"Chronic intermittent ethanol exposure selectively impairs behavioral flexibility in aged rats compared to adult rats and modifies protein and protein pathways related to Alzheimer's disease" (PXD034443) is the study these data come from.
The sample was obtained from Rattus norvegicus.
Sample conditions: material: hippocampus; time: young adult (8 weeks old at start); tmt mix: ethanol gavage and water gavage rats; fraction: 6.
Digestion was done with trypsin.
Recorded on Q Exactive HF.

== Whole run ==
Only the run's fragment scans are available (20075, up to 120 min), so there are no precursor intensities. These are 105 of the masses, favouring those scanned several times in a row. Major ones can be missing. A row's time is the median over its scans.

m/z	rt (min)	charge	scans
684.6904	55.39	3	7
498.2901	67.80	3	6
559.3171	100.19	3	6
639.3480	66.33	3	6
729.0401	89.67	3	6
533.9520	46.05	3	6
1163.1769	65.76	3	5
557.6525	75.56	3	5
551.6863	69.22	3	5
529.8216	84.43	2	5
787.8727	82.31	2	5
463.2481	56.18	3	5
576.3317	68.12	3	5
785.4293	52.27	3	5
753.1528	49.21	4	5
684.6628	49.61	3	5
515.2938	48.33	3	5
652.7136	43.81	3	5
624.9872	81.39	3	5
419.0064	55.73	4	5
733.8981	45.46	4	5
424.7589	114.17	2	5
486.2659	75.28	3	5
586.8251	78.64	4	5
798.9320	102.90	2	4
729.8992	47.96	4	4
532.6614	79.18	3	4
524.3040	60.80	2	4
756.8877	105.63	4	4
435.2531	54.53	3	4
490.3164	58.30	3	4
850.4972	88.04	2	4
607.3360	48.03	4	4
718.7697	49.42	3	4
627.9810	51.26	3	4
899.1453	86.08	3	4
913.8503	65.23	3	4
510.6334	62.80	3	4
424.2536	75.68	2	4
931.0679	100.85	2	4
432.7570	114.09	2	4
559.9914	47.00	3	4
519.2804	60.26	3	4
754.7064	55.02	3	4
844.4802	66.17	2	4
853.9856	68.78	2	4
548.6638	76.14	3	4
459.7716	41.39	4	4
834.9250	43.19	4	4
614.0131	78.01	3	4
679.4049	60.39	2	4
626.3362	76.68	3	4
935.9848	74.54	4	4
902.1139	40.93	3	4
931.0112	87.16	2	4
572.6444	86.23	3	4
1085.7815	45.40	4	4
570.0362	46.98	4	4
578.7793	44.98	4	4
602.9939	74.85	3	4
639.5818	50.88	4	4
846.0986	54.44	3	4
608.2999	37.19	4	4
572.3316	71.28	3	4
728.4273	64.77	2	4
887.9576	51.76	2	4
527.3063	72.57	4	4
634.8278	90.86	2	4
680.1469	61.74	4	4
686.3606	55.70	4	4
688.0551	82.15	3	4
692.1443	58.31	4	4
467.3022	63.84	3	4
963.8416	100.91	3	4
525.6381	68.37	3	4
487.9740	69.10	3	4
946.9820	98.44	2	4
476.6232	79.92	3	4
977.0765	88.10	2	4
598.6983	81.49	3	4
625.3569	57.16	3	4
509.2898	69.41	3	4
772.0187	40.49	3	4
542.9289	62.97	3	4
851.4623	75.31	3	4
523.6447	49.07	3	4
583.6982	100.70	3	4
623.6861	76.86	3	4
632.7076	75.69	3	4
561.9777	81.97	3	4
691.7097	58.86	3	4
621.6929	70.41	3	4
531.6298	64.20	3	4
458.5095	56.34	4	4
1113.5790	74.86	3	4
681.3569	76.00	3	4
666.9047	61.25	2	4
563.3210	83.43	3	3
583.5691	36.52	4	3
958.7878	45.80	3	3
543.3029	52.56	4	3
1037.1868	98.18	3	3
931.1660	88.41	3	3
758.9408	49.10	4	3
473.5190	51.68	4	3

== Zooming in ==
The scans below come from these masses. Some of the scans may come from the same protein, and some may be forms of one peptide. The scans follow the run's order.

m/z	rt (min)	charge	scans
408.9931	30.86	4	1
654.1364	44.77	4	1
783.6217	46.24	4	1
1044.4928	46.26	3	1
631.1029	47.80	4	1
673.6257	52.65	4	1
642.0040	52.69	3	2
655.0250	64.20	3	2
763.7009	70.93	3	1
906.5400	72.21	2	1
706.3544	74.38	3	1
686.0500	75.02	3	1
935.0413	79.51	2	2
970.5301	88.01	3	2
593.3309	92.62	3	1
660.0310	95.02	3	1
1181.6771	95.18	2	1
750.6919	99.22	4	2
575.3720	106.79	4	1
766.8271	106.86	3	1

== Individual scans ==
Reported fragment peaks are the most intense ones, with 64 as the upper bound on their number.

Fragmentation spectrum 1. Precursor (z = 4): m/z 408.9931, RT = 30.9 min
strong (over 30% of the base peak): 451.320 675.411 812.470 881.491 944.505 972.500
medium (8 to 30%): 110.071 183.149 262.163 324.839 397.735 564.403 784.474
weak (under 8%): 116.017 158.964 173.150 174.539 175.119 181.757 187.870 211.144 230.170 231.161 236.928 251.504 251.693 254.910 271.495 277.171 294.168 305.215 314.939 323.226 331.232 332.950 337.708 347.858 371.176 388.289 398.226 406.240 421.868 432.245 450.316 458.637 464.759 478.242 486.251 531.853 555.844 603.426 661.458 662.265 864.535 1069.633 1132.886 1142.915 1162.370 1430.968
Peak annotations: 451.320 y_1 | 564.403 y_2 | 661.458 y_3 | 331.232 y_3 2+ | 231.161 b_1 2+ | 675.411 b_3 | 812.470 b_4 | 271.495 b_4 3+ | 972.500 b_5 | 324.839 b_5 3+ | 397.735 b_4-H2O 2+ | 398.226 b_4-NH3 2+ | 478.242 b_5-NH3 2+ | 784.474 a_4 | 944.505 a_5 | 183.149 int(PI-CO) | 211.144 int(PI) | 371.176 int(C[Carbamidomethyl]PI) | 110.071 imm. H | 305.215 whole tag
Best candidate: [TMTpro]-RVDHC[Carbamidomethyl]PIK[TMTpro] 99%
Protein: peptidylprolyl isomerase (Fkbp2, D3ZZR9)

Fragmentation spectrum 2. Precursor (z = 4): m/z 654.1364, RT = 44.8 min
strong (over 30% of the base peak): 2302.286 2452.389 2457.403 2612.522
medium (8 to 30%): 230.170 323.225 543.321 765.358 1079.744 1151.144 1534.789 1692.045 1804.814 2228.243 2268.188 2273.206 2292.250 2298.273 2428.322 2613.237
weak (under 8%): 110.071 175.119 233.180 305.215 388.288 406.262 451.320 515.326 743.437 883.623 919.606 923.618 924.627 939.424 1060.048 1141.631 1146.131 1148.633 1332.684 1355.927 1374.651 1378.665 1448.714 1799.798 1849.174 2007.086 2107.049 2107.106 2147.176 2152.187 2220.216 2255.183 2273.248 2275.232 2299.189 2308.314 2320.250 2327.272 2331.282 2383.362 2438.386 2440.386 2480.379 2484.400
Peak annotations: 451.320 y_1 | 883.623 y_2 | 1079.744 y_4 | 1849.174 y_8 | 765.358 b_4 | 939.424 b_6 | 1534.789 b_8 | 305.215 whole tag
Best candidate: [TMTpro]-SEEDSSYK[TMTpro]PVK[TMTpro]K[TMTpro] 90%
Protein: Nipped-B protein (Nipbl, A0A0G2K0J4)

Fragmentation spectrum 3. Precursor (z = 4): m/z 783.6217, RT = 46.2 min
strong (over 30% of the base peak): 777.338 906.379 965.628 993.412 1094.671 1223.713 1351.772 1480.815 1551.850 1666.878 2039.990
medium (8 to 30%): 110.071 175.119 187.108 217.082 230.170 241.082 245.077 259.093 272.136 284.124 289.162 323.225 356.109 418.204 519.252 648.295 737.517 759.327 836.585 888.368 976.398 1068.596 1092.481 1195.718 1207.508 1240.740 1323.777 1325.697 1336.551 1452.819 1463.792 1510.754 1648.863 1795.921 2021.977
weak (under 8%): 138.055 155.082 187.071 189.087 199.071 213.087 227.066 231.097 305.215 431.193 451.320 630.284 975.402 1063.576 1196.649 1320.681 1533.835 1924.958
Peak annotations: 175.119 y_1 | 289.162 y_2 | 418.204 y_3 | 519.252 y_4 | 648.295 y_5 | 777.338 y_6 | 906.379 y_7 | 993.412 y_8 | 1092.481 y_9 | 1207.508 y_10 | 1336.551 y_11 | 737.517 b_1 | 836.585 b_2 | 965.628 b_3 | 1094.671 b_4 | 1223.713 b_5 | 1351.772 b_6 | 1480.815 b_7 | 1551.850 b_8 | 1666.878 b_9 | 1795.921 b_10 | 1924.958 b_11 | 2039.990 b_12 | 272.136 y_2-NH3 | 630.284 y_5-H2O | 759.327 y_6-H2O | 888.368 y_7-H2O | 975.402 y_8-H2O | 1463.792 b_7-NH3 | 1533.835 b_8-H2O | 1648.863 b_9-H2O | 2021.977 b_12-H2O | 1195.718 a_5 | 1323.777 a_6 | 1452.819 a_7 | 187.071 int(AD) | 187.108 int(VS) | 189.087 int(SE-CO) | 199.071 int(SE-H2O) | 213.087 int(ET-H2O) | 217.082 int(SE) | 227.066 int(DE-H2O) | 231.097 int(ET) | 241.082 int(EE-H2O) | 245.077 int(DE) | 259.093 int(EE) | 305.215 whole tag
Best candidate: [TMTpro]-K[TMTpro]VEEEQEADEEDVSEEETENR 99%
Protein: Thioredoxin-related transmembrane protein 1 (Tmx1, A0A8I6A1Z5)

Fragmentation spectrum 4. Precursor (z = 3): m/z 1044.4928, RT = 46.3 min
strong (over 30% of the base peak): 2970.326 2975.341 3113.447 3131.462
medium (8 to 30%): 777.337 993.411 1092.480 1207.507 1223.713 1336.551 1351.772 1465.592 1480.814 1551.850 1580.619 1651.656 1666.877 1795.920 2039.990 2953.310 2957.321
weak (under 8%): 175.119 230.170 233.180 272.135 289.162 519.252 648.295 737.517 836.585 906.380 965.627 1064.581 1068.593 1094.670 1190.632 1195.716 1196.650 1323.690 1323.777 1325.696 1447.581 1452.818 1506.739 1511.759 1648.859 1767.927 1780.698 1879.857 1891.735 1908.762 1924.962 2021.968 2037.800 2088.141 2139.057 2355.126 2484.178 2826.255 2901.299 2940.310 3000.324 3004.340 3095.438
The same neutral mass as scan 3, at another charge and at about the same time. Recurring here: scan 3's y_4, y_5, y_6, y_7, y_8, y_9, y_10 and y_11.
Peak annotations: 175.119 y_1 | 289.162 y_2 | 519.252 y_4 | 648.295 y_5 | 777.337 y_6 | 906.380 y_7 | 993.411 y_8 | 1092.480 y_9 | 1207.507 y_10 | 1336.551 y_11 | 1465.592 y_12 | 1580.619 y_13 | 1651.656 y_14 | 1780.698 y_15 | 1908.762 y_16 | 2037.800 y_17 | 737.517 b_1 | 836.585 b_2 | 965.627 b_3 | 1094.670 b_4 | 1223.713 b_5 | 1351.772 b_6 | 1480.814 b_7 | 1551.850 b_8 | 1666.877 b_9 | 1795.920 b_10 | 1924.962 b_11 | 2039.990 b_12 | 2139.057 b_13 | 2355.126 b_15 | 2484.178 b_16 | 272.135 y_2-NH3 | 1447.581 y_12-H2O | 1891.735 y_16-NH3 | 1648.859 b_9-H2O | 2021.968 b_12-H2O | 2940.310 b_20-NH3 | 1195.716 a_5 | 1323.777 a_6 | 1452.818 a_7 | 1767.927 a_10 | 3131.462 prec
Best candidate: [TMTpro]-K[TMTpro]VEEEQEADEEDVSEEETENR 99%
Protein: Thioredoxin-related transmembrane protein 1 (Tmx1, A0A8I6A1Z5)

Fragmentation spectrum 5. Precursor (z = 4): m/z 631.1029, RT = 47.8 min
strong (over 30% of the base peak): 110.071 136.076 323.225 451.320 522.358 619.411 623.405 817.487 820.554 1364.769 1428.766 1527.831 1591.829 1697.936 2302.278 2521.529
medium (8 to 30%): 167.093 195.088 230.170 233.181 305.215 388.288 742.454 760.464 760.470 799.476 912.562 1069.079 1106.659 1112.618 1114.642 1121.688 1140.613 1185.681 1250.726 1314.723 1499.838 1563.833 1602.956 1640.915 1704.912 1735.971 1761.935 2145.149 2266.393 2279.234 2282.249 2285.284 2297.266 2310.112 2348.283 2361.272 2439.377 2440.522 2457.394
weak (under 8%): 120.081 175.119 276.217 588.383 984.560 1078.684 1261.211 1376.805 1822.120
Peak annotations: 451.320 y_1 | 522.358 y_2 | 623.405 y_3 | 760.464 y_4 | 817.487 y_5 | 1114.642 b_4 | 1185.681 b_5 | 1314.723 b_6 | 1428.766 b_7 | 1591.829 b_8 | 1704.912 b_9 | 1761.935 b_10 | 742.454 y_4-H2O | 799.476 y_5-H2O | 912.562 y_6-H2O | 820.554 b_2-CH4SO | 1121.688 b_5-CH4SO | 1250.726 b_6-CH4SO | 1364.769 b_7-CH4SO | 1527.831 b_8-CH4SO | 1640.915 b_9-CH4SO | 1697.936 b_10-CH4SO | 1563.833 a_8 | 167.093 int(GH-CO) | 195.088 int(GH) | 110.071 imm. H | 136.076 imm. Y | 305.215 whole tag
Best candidate: [TMTpro]-M[Oxidation]K[TMTpro]ETAENYLGHTAK[TMTpro] 99%
Protein: Stress-70 protein, mitochondrial (Hspa9, P48721)

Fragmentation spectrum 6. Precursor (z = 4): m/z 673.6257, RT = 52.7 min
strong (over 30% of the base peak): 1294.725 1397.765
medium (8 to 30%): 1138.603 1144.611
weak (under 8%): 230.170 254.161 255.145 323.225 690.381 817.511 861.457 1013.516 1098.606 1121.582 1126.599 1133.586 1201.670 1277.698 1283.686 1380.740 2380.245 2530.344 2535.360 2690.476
Peak annotations: 861.457 y_7 | 1144.611 y_10 | 1397.765 y_12 | 1294.725 b_6 | 254.161 y_2-H2O | 255.145 y_2-NH3 | 1126.599 y_10-H2O | 1283.686 y_11-NH3 | 1380.740 y_12-NH3 | 690.381 y_12-H2O 2+ | 1121.582 y_17-NH3 2+ | 1277.698 b_6-NH3 | 1201.670 b_16-H2O 2+
Best candidate: [TMTpro]-QK[TMTpro]ENADPRPSVQFSNLPR 60%
Protein: DNA damage inducible 1 homolog 2 (Ddi2, A0A8I5Y0Y2), if the peptide is right

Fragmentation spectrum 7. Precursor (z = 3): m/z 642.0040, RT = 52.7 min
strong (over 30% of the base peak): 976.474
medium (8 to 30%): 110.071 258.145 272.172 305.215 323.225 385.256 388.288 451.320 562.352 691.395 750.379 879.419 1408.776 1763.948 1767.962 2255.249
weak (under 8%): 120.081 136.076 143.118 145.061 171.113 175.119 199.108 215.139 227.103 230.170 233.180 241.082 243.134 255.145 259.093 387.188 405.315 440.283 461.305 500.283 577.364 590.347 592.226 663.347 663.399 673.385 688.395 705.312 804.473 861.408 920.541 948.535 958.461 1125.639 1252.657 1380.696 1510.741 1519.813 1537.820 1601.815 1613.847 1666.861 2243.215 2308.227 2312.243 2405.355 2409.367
Peak annotations: 175.119 y_1 | 272.172 y_2 | 385.256 y_3 | 500.283 y_4 | 663.347 y_5 | 750.379 y_6 | 879.419 y_7 | 976.474 y_8 | 1408.776 y_9 | 1537.820 y_10 | 1666.861 y_11 | 145.061 b_2 | 258.145 b_3 | 387.188 b_4 | 948.535 b_6 | 255.145 y_2-NH3 | 861.408 y_7-H2O | 958.461 y_8-H2O | 1519.813 y_10-H2O | 920.541 a_6 | 143.118 int(GL-CO) | 171.113 int(GL) | 199.108 int(PE-CO) | 215.139 int(LE-CO) | 227.103 int(PE) | 241.082 int(EE-H2O) | 243.134 int(LE) | 259.093 int(EE) | 562.352 int(EK[TMTpro]) | 592.226 int(PESYD) | 673.385 int(EEK[TMTpro]-H2O) | 691.395 int(EEK[TMTpro]) | 705.312 int(PESYDI) | 136.076 imm. Y | 305.215 whole tag
Best candidate: SGLEEK[TMTpro]PESYDIPR 99%
Protein: COX15 homolog, cytochrome c oxidase assembly protein (Yeast), isoform CRA_a (Cox15, A6JHD6)

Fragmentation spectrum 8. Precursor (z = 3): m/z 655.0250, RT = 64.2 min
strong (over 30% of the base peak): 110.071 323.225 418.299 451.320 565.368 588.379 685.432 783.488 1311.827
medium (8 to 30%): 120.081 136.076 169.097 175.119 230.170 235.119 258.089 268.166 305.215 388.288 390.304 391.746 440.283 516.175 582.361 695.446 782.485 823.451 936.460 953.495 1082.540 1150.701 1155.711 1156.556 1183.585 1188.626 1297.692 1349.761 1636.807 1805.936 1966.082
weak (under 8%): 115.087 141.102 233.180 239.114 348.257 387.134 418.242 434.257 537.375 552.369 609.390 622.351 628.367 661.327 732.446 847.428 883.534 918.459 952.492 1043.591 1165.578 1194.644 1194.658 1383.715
Peak annotations: 451.320 y_1 | 588.379 y_2 | 685.432 y_3 | 782.485 y_4 | 391.746 y_4 2+ | 883.534 y_5 | 418.299 b_1 | 565.368 b_2 | 390.304 a_1 | 537.375 a_2 | 235.119 int(PH) | 258.089 int(PC[Carbamidomethyl]) | 387.134 int(PC[Carbamidomethyl]E) | 516.175 int(PC[Carbamidomethyl]EE) | 110.071 imm. H | 120.081 imm. F | 305.215 whole tag
Best candidate: [TMTpro]-LFPC[Carbamidomethyl]EETPPHK[TMTpro] 99%
Protein: BAG family molecular chaperone regulator 5 (Bag5, Q5QJC9)

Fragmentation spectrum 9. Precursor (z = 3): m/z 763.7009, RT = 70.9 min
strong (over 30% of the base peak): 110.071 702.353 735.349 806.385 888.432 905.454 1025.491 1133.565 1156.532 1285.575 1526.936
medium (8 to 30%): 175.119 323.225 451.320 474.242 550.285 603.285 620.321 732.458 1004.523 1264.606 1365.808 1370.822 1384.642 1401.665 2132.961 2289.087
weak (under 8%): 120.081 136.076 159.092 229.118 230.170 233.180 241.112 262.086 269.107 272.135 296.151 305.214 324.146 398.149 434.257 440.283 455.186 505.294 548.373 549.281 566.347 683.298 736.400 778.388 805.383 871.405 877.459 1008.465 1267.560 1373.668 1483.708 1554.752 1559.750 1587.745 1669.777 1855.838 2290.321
Peak annotations: 175.119 y_1 | 474.242 y_4 | 603.285 y_5 | 702.353 y_6 | 888.432 y_7 | 1025.491 y_8 | 1156.532 y_9 | 1285.575 y_10 | 1384.642 y_11 | 1483.708 y_12 | 1554.752 y_13 | 1669.777 y_14 | 1855.838 y_16 | 434.257 b_1 | 505.294 b_2 | 620.321 b_3 | 735.349 b_4 | 806.385 b_5 | 905.454 b_6 | 1004.523 b_7 | 1133.565 b_8 | 1264.606 b_9 | 1401.665 b_10 | 1587.745 b_11 | 272.135 y_2-NH3 | 871.405 y_7-NH3 | 1008.465 y_8-NH3 | 1267.560 y_10-H2O | 778.388 a_5 | 877.459 a_6 | 1373.668 a_10 | 1559.750 a_11 | 2289.087 prec | 229.118 int(VE) | 241.112 int(MH-CO) | 269.107 int(MH) | 296.151 int(HW-CO) | 324.146 int(HW) | 398.149 int(EMH) | 455.186 int(MHW) | 110.071 imm. H | 159.092 imm. W | 305.214 whole tag
Best candidate: [TMTpro]-EADDAVVEMHWVEGQNR 99%
Protein: U6 small nuclear RNA (adenine-(43)-N(6))-methyltransferase (Mettl16, D3Z9M1)

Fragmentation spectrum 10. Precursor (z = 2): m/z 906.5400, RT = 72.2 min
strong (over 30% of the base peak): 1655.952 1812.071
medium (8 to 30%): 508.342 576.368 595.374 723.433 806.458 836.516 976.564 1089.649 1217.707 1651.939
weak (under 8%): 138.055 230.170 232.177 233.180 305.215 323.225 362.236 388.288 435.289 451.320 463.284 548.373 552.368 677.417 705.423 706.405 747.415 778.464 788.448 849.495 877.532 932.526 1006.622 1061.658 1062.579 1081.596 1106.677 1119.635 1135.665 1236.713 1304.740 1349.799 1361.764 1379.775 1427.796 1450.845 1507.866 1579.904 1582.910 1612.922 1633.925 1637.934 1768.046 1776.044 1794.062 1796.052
Peak annotations: 451.320 y_1 | 508.342 y_2 | 595.374 y_3 | 723.433 y_4 | 836.516 y_5 | 1006.622 y_7 | 1135.665 y_8 | 1236.713 y_9 | 1349.799 y_10 | 1450.845 y_11 | 362.236 b_1 | 463.284 b_2 | 576.368 b_3 | 677.417 b_4 | 806.458 b_5 | 976.564 b_7 | 1089.649 b_8 | 1217.707 b_9 | 1304.740 b_10 | 1361.764 b_11 | 705.423 y_4-H2O | 706.405 y_4-NH3 | 788.448 b_5-H2O | 435.289 a_2 | 548.373 a_3 | 778.464 a_5 | 1061.658 a_8 | 1812.071 prec | 305.215 whole tag
Best candidate: [TMTpro]-GTITEVALQSGK[TMTpro] 99%
Protein: COX15 homolog, cytochrome c oxidase assembly protein (Yeast), isoform CRA_a (Cox15, A6JHD6)

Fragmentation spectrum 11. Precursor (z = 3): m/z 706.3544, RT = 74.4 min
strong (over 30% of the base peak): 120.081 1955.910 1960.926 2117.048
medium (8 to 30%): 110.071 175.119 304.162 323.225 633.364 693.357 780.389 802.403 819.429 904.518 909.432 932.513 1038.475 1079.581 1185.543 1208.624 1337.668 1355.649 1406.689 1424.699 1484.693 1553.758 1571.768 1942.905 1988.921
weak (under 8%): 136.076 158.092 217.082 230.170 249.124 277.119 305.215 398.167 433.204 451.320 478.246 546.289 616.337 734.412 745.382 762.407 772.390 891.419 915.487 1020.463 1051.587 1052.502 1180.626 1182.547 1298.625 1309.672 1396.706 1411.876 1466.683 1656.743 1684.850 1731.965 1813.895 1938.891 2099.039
Peak annotations: 175.119 y_1 | 304.162 y_2 | 433.204 y_3 | 546.289 y_4 | 693.357 y_5 | 780.389 y_6 | 909.432 y_7 | 1038.475 y_8 | 1185.543 y_9 | 1298.625 y_10 | 1355.649 y_11 | 1484.693 y_12 | 1656.743 y_14 | 633.364 b_3 | 762.407 b_4 | 819.429 b_5 | 932.513 b_6 | 1079.581 b_7 | 1208.624 b_8 | 1337.668 b_9 | 1424.699 b_10 | 1571.768 b_11 | 1684.850 b_12 | 1813.895 b_13 | 158.092 y_1-NH3 | 891.419 y_7-H2O | 1020.463 y_8-H2O | 1466.683 y_12-H2O | 616.337 b_3-NH3 | 745.382 b_4-NH3 | 802.403 b_5-NH3 | 915.487 b_6-NH3 | 1406.689 b_10-H2O | 1553.758 b_11-H2O | 734.412 a_4 | 904.518 a_6 | 1051.587 a_7 | 1180.626 a_8 | 1309.672 a_9 | 1396.706 a_10 | 2117.048 prec | 217.082 int(ES) | 249.124 int(FE-CO) | 277.119 int(FE) | 120.081 imm. F | 305.215 whole tag
Best candidate: [TMTpro]-RGDEGIFEESFIEER 99%
Protein: RCG36369, isoform CRA_b (rCG_36369, A6IQ98)

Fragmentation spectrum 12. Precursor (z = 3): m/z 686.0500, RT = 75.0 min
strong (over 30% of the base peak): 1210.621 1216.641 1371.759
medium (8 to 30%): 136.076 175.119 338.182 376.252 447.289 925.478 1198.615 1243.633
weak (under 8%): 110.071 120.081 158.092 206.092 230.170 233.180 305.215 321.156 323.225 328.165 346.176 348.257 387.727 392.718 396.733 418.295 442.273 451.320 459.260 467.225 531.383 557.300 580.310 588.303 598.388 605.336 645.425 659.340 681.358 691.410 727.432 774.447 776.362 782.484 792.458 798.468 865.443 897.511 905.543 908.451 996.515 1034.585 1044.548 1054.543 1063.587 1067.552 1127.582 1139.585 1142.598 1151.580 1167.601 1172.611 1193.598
Peak annotations: 451.320 y_1 | 598.388 y_2 | 727.432 y_3 | 798.468 y_4 | 418.295 b_1 | 531.383 b_2 | 645.425 b_3 | 782.484 b_4 | 897.511 b_5 | 1044.548 b_6 | 1142.598 y_7-NH3 | 1127.582 b_7-H2O | 110.071 imm. H | 120.081 imm. F | 305.215 whole tag
Best candidate: [TMTpro]-ILNHDM[Oxidation]TLAEFK[TMTpro] 90%
Protein: COX15 homolog, cytochrome c oxidase assembly protein (Yeast), isoform CRA_a (Cox15, A6JHD6)

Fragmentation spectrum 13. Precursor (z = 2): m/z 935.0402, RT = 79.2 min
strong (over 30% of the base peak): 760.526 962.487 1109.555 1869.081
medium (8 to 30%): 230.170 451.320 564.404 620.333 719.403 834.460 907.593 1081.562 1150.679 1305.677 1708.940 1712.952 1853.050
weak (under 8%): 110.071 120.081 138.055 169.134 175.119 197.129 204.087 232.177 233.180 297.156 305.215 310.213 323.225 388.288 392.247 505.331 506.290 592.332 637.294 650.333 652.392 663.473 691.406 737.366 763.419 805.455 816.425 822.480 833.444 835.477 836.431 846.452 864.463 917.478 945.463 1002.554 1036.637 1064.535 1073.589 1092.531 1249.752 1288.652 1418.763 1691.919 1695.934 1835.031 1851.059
Peak annotations: 451.320 y_1 | 564.404 y_2 | 663.473 y_3 | 760.526 y_4 | 907.593 y_5 | 1036.637 y_6 | 1150.679 y_7 | 1249.752 y_8 | 392.247 b_1 | 506.290 b_2 | 620.333 b_3 | 719.403 b_4 | 833.444 b_5 | 962.487 b_6 | 1109.555 b_7 | 1305.677 b_9 | 1418.763 b_10 | 816.425 b_5-NH3 | 945.463 b_6-NH3 | 1092.531 b_7-NH3 | 1288.652 b_9-NH3 | 592.332 a_3 | 691.406 a_4 | 805.455 a_5 | 1081.562 a_7 | 1869.081 prec | 169.134 int(PV-CO) | 197.129 int(PV) | 310.213 int(PVL) | 120.081 imm. F | 305.215 whole tag
Best candidate: [TMTpro]-SNNVNEFPVLK[TMTpro] 99%
Protein: Exportin-2 (Cse1l, A0ABK0L107)

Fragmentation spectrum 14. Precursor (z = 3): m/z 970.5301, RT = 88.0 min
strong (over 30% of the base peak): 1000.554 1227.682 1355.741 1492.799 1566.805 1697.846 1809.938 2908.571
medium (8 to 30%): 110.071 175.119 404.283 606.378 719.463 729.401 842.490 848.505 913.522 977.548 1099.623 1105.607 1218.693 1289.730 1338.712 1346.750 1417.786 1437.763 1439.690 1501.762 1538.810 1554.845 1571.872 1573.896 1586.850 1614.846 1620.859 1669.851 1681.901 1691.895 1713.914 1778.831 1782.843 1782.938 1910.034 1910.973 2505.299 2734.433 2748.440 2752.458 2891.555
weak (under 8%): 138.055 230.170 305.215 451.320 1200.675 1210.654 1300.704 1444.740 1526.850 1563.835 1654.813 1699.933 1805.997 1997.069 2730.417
Peak annotations: 175.119 y_1 | 729.401 y_7 | 842.490 y_8 | 913.522 y_9 | 1000.554 y_10 | 1099.623 y_11 | 1227.682 y_12 | 1355.741 y_13 | 1492.799 y_14 | 1563.835 y_15 | 1620.859 y_16 | 1691.895 y_17 | 404.283 b_1 | 606.378 b_3 | 719.463 b_4 | 848.505 b_5 | 977.548 b_6 | 1105.607 b_7 | 1218.693 b_8 | 1289.730 b_9 | 1346.750 b_10 | 1417.786 b_11 | 1554.845 b_12 | 1910.034 b_15 | 1997.069 b_16 | 1210.654 y_12-NH3 | 1338.712 y_13-NH3 | 1200.675 b_8-H2O | 1526.850 a_12 | 110.071 imm. H | 305.215 whole tag
Best candidate: [TMTpro]-VTTLEEQLAGAHQQVSALQQGAGIR 99%
Protein: PTPRF interacting protein alpha 4 (Ppfia4, A0A8I5ZQL8)

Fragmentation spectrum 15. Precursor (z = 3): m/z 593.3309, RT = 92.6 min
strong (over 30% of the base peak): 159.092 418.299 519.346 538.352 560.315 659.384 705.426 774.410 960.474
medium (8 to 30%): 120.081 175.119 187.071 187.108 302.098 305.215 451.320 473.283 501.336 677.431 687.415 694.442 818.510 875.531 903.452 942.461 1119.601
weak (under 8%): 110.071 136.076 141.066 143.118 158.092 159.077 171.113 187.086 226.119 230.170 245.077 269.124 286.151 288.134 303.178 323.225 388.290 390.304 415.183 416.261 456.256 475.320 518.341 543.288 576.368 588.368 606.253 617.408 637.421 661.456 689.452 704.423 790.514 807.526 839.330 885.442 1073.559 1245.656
Peak annotations: 175.119 y_1 | 303.178 y_2 | 416.261 y_3 | 473.283 y_4 | 560.315 y_5 | 659.384 y_6 | 774.410 y_7 | 903.452 y_8 | 960.474 y_9 | 1073.559 y_10 | 418.299 b_1 | 519.346 b_2 | 705.426 b_3 | 818.510 b_4 | 875.531 b_5 | 1119.601 b_7 | 158.092 y_1-NH3 | 286.151 y_2-NH3 | 456.256 y_4-NH3 | 543.288 y_5-NH3 | 885.442 y_8-H2O | 942.461 y_9-H2O | 501.336 b_2-H2O | 687.415 b_3-H2O | 390.304 a_1 | 677.431 a_3 | 790.514 a_4 | 143.118 int(IG-CO) | 159.077 int(GE-CO) | 171.113 int(IG) | 187.071 int(GE) | 187.108 int(VS) | 245.077 int(ED) | 288.134 int(TW) | 302.098 int(GED) | 415.183 int(IGED) | 159.092 imm. W | 305.215 whole tag
Best candidate: [TMTpro]-ITWIGEDVSGLQR 99%
Protein: Coactosin-like protein (Cotl1, B0BNA5)

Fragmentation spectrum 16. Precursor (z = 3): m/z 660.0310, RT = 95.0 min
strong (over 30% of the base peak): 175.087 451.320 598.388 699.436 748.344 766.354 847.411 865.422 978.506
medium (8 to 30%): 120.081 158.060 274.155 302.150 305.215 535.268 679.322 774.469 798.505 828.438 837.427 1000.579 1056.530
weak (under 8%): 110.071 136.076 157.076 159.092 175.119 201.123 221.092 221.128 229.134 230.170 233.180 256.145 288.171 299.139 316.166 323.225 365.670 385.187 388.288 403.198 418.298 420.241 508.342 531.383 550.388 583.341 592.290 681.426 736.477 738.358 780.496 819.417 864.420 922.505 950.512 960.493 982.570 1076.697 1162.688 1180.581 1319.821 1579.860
Peak annotations: 451.320 y_1 | 598.388 y_2 | 699.436 y_3 | 798.505 y_4 | 1000.579 y_5 | 420.241 b_1 | 535.268 b_2 | 592.290 b_3 | 679.322 b_4 | 766.354 b_5 | 865.422 b_6 | 978.506 b_7 | 1180.581 b_8 | 681.426 y_3-H2O | 780.496 y_4-H2O | 982.570 y_5-H2O | 748.344 b_5-H2O | 847.411 b_6-H2O | 960.493 b_7-H2O | 738.358 a_5 | 837.427 a_6 | 950.512 a_7 | 201.123 int(VT) | 274.155 int(W[Oxidation]V-CO) | 288.171 int(IW[Oxidation]-CO) | 302.150 int(W[Oxidation]V) | 316.166 int(IW[Oxidation]) | 385.187 int(W[Oxidation]VT-H2O) | 403.198 int(W[Oxidation]VT) | 120.081 imm. F | 159.092 imm. W | 305.215 whole tag
Best candidate: [TMTpro]-DDGSSVIW[Oxidation]VTFK[TMTpro] 90%
Protein: Coactosin-like protein (Cotl1, B0BNA5)

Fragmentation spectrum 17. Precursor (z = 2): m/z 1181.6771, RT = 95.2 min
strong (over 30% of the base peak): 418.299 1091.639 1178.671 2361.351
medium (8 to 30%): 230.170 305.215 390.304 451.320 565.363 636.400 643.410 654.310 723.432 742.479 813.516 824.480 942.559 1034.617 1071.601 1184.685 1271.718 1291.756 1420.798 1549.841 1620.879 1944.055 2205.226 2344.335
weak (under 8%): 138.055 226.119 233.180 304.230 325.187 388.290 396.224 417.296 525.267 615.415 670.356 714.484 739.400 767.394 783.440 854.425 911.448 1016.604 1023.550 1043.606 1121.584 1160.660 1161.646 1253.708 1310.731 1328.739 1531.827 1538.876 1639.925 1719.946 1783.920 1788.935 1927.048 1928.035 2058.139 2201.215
Peak annotations: 451.320 y_1 | 565.363 y_2 | 636.400 y_3 | 723.432 y_4 | 824.480 y_5 | 1034.617 y_7 | 1091.639 y_8 | 1178.671 y_9 | 1291.756 y_10 | 1420.798 y_11 | 1549.841 y_12 | 1620.879 y_13 | 1719.946 y_14 | 418.299 b_1 | 643.410 b_3 | 742.479 b_4 | 813.516 b_5 | 942.559 b_6 | 1071.601 b_7 | 1184.685 b_8 | 1271.718 b_9 | 1328.739 b_10 | 1538.876 b_12 | 1639.925 b_13 | 1016.604 y_7-H2O | 1160.660 y_9-H2O | 1161.646 y_9-NH3 | 1531.827 y_12-H2O | 1927.048 y_16-H2O | 1928.035 y_16-NH3 | 1253.708 b_9-H2O | 1310.731 b_10-H2O | 390.304 a_1 | 615.415 a_3 | 714.484 a_4 | 1043.606 a_7 | 226.119 int(PQ) | 325.187 int(PQV) | 396.224 int(PQVA) | 525.267 int(PQVAE) | 654.310 int(PQVAEE) | 305.215 whole tag
Best candidate: [TMTpro]-LPQVAEEISGPLTSANK[TMTpro] 99%
Protein: Flotillin-1 (Flot1, Q9Z1E1)

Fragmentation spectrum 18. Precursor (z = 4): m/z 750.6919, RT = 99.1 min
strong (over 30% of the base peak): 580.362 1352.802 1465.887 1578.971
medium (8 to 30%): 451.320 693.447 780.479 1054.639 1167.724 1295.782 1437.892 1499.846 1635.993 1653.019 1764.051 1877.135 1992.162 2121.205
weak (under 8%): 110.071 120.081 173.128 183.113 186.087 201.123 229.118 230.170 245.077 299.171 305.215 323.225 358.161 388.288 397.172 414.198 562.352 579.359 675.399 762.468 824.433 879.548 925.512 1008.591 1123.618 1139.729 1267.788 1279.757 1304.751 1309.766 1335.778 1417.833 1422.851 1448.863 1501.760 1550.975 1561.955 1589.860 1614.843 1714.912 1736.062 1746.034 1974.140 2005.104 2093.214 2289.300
Peak annotations: 451.320 y_1 | 580.362 y_2 | 693.447 y_3 | 780.479 y_4 | 879.548 y_5 | 1008.591 y_6 | 1123.618 y_7 | 1304.751 y_18 2+ | 1054.639 b_4 | 1167.724 b_5 | 1295.782 b_6 | 1352.802 b_7 | 1465.887 b_8 | 1578.971 b_9 | 1635.993 b_10 | 1764.051 b_11 | 1877.135 b_12 | 1992.162 b_13 | 2121.205 b_14 | 562.352 y_2-H2O | 762.468 y_4-H2O | 1335.778 b_7-NH3 | 1448.863 b_8-NH3 | 1561.955 b_9-NH3 | 1746.034 b_11-H2O | 1974.140 b_13-H2O | 2289.300 b_16-H2O | 1139.729 a_5 | 1267.788 a_6 | 1437.892 a_8 | 1550.975 a_9 | 1736.062 a_11 | 2093.214 a_14 | 173.128 int(SL-CO) | 183.113 int(SL-H2O) | 186.087 int(QG) | 201.123 int(SL) | 229.118 int(LD) | 245.077 int(DE) | 299.171 int(LQG) | 358.161 int(LDE) | 414.198 int(GQLD) | 305.215 whole tag
Best candidate: [TMTpro]-SK[TMTpro]TELQGLIGQLDEVSLEK[TMTpro] 99%
Protein: BAG family molecular chaperone regulator 5 (Bag5, Q5QJC9)

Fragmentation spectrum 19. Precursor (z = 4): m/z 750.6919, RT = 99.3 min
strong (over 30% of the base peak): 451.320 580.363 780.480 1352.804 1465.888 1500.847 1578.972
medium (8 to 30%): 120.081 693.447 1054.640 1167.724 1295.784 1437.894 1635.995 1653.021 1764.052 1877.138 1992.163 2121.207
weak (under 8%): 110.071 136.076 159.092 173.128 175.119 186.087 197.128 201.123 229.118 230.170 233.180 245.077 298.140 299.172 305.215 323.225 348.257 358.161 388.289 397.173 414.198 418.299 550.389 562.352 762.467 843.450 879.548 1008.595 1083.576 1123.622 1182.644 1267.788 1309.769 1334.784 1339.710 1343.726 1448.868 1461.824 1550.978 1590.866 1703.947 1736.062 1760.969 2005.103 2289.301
The same precursor as scan 18 and at about the same time. Recurring here: scan 18's b_14, y_1, y_2, y_3, y_4, y_5, y_6 and y_7.
Peak annotations: 451.320 y_1 | 580.363 y_2 | 693.447 y_3 | 780.480 y_4 | 879.548 y_5 | 1008.595 y_6 | 1123.622 y_7 | 1054.640 b_4 | 1167.724 b_5 | 1295.784 b_6 | 1352.804 b_7 | 1465.888 b_8 | 1578.972 b_9 | 1635.995 b_10 | 1764.052 b_11 | 1877.138 b_12 | 1992.163 b_13 | 2121.207 b_14 | 562.352 y_2-H2O | 762.467 y_4-H2O | 1334.784 b_7-H2O | 1448.868 b_8-NH3 | 2289.301 b_16-H2O | 1267.788 a_6 | 1437.894 a_8 | 1550.978 a_9 | 1736.062 a_11 | 173.128 int(SL-CO) | 186.087 int(QG) | 201.123 int(SL) | 229.118 int(LD) | 245.077 int(DE) | 299.172 int(LQG) | 358.161 int(LDE) | 414.198 int(GQLD) | 305.215 whole tag
Best candidate: [TMTpro]-SK[TMTpro]TELQGLIGQLDEVSLEK[TMTpro] 99%
Protein: BAG family molecular chaperone regulator 5 (Bag5, Q5QJC9)

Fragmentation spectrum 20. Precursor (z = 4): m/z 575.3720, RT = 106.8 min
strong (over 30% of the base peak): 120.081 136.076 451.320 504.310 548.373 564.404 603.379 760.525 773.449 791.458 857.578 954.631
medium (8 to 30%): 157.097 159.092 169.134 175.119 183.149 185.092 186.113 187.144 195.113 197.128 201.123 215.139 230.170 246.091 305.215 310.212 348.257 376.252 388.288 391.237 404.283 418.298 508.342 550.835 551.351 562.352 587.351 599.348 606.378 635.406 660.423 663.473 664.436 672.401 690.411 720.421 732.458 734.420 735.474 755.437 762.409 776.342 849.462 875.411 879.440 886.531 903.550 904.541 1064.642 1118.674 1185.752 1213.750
Peak annotations: 451.320 y_1 | 564.404 y_2 | 663.473 y_3 | 760.525 y_4 | 857.578 y_5 | 954.631 y_6 | 376.252 b_1 | 504.310 b_2 | 603.379 b_3 | 690.411 b_4 | 791.458 b_5 | 904.541 b_6 | 1118.674 b_8 | 672.401 b_4-H2O | 773.449 b_5-H2O | 886.531 b_6-H2O | 1213.750 b_9-H2O | 348.257 a_1 | 169.134 int(PV-CO) | 187.144 int(TL-CO) | 195.113 int(PP) | 197.128 int(PV) | 215.139 int(TL) | 310.212 int(PVL) | 391.237 int(PPPV) | 305.215 whole tag
Best candidate: [TMTpro]-AQVSTLLTLLPPPVLK[TMTpro] 99%
Protein: Trafficking protein particle complex subunit 14 (Trappc14, A0A0G2KAX2)

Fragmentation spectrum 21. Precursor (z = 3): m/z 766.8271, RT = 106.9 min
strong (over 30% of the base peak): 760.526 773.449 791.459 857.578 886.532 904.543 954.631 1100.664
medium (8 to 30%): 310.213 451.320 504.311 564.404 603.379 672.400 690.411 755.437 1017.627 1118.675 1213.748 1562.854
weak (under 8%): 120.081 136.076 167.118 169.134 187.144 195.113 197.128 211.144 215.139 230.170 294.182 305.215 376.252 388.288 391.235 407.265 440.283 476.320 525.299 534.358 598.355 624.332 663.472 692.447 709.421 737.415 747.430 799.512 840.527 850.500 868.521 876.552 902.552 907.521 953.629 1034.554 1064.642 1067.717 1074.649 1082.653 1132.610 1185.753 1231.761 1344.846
Same neutral mass as scan 20, at another charge and at about the same time. Recurring here: scan 20's b_6, b_8, y_1, y_2, y_3, y_4, y_5 and y_6.
Peak annotations: 451.320 y_1 | 564.404 y_2 | 663.472 y_3 | 760.526 y_4 | 857.578 y_5 | 954.631 y_6 | 1067.717 y_7 | 534.358 y_7 2+ | 376.252 b_1 | 504.311 b_2 | 603.379 b_3 | 690.411 b_4 | 791.459 b_5 | 904.543 b_6 | 1017.627 b_7 | 1118.675 b_8 | 1231.761 b_9 | 1344.846 b_10 | 672.400 b_4-H2O | 773.449 b_5-H2O | 886.532 b_6-H2O | 1100.664 b_8-H2O | 1213.748 b_9-H2O | 476.320 a_2 | 876.552 a_6 | 167.118 int(PP-CO) | 169.134 int(PV-CO) | 187.144 int(TL-CO) | 195.113 int(PP) | 197.128 int(PV) | 211.144 int(LP) | 215.139 int(TL) | 294.182 int(PPV) | 310.213 int(PVL) | 391.235 int(PPPV) | 407.265 int(PPVL) | 305.215 whole tag
Best candidate: [TMTpro]-AQVSTLLTLLPPPVLK[TMTpro] 99%
Protein: Trafficking protein particle complex subunit 14 (Trappc14, A0A0G2KAX2)

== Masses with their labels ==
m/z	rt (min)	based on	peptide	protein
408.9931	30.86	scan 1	[TMTpro]-RVDHC[Carbamidomethyl]PIK[TMTpro]	Fkbp2
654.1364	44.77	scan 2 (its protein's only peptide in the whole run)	[TMTpro]-SEEDSSYK[TMTpro]PVK[TMTpro]K[TMTpro]	Nipbl (rests on one peptide)
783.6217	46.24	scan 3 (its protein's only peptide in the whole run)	[TMTpro]-K[TMTpro]VEEEQEADEEDVSEEETENR	Tmx1 (rests on one peptide)
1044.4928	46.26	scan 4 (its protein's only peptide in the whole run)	[TMTpro]-K[TMTpro]VEEEQEADEEDVSEEETENR	Tmx1 (rests on one peptide)
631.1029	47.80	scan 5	[TMTpro]-M[Oxidation]K[TMTpro]ETAENYLGHTAK[TMTpro]	Hspa9
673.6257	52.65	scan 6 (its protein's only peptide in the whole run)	[TMTpro]-QK[TMTpro]ENADPRPSVQFSNLPR (uncertain)	Ddi2, if the peptide is right (rests on one peptide)
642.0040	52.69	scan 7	SGLEEK[TMTpro]PESYDIPR	Cox15
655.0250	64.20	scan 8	[TMTpro]-LFPC[Carbamidomethyl]EETPPHK[TMTpro]	Bag5
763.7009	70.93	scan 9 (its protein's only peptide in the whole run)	[TMTpro]-EADDAVVEMHWVEGQNR	Mettl16 (rests on one peptide)
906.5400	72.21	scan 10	[TMTpro]-GTITEVALQSGK[TMTpro]	Cox15
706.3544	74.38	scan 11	[TMTpro]-RGDEGIFEESFIEER	RCG36369, isoform CRA_b (A6IQ98)
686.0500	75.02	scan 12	[TMTpro]-ILNHDM[Oxidation]TLAEFK[TMTpro]	Cox15
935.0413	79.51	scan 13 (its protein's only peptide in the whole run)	[TMTpro]-SNNVNEFPVLK[TMTpro]	Cse1l (rests on one peptide)
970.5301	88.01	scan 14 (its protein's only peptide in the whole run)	[TMTpro]-VTTLEEQLAGAHQQVSALQQGAGIR	Ppfia4 (rests on one peptide)
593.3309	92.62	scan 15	[TMTpro]-ITWIGEDVSGLQR	Cotl1
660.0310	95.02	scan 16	[TMTpro]-DDGSSVIW[Oxidation]VTFK[TMTpro]	Cotl1
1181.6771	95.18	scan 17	[TMTpro]-LPQVAEEISGPLTSANK[TMTpro]	Flot1
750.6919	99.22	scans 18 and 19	[TMTpro]-SK[TMTpro]TELQGLIGQLDEVSLEK[TMTpro]	Bag5
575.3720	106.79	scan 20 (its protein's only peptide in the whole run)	[TMTpro]-AQVSTLLTLLPPPVLK[TMTpro]	Trappc14 (rests on one peptide)
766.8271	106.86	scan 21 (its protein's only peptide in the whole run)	[TMTpro]-AQVSTLLTLLPPPVLK[TMTpro]	Trappc14 (rests on one peptide)

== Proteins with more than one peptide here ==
- Scans 7, 10 and 12: 3 peptides of COX15 homolog, cytochrome c oxidase assembly protein (Yeast), isoform CRA_a (Cox15, A6JHD6). These scans cover residues 48-59, 136-147 and 208-221 of its 414 residues.
- Scans 8, 18 and 19: 2 peptides of BAG family molecular chaperone regulator 5 (Bag5, Q5QJC9). These scans cover residues 306-324 and 357-367 of its 447 residues.
- Scans 15 and 16: 2 peptides of Coactosin-like protein (Cotl1, B0BNA5). These scans cover residues 19-30 and 79-91 of its 142 residues.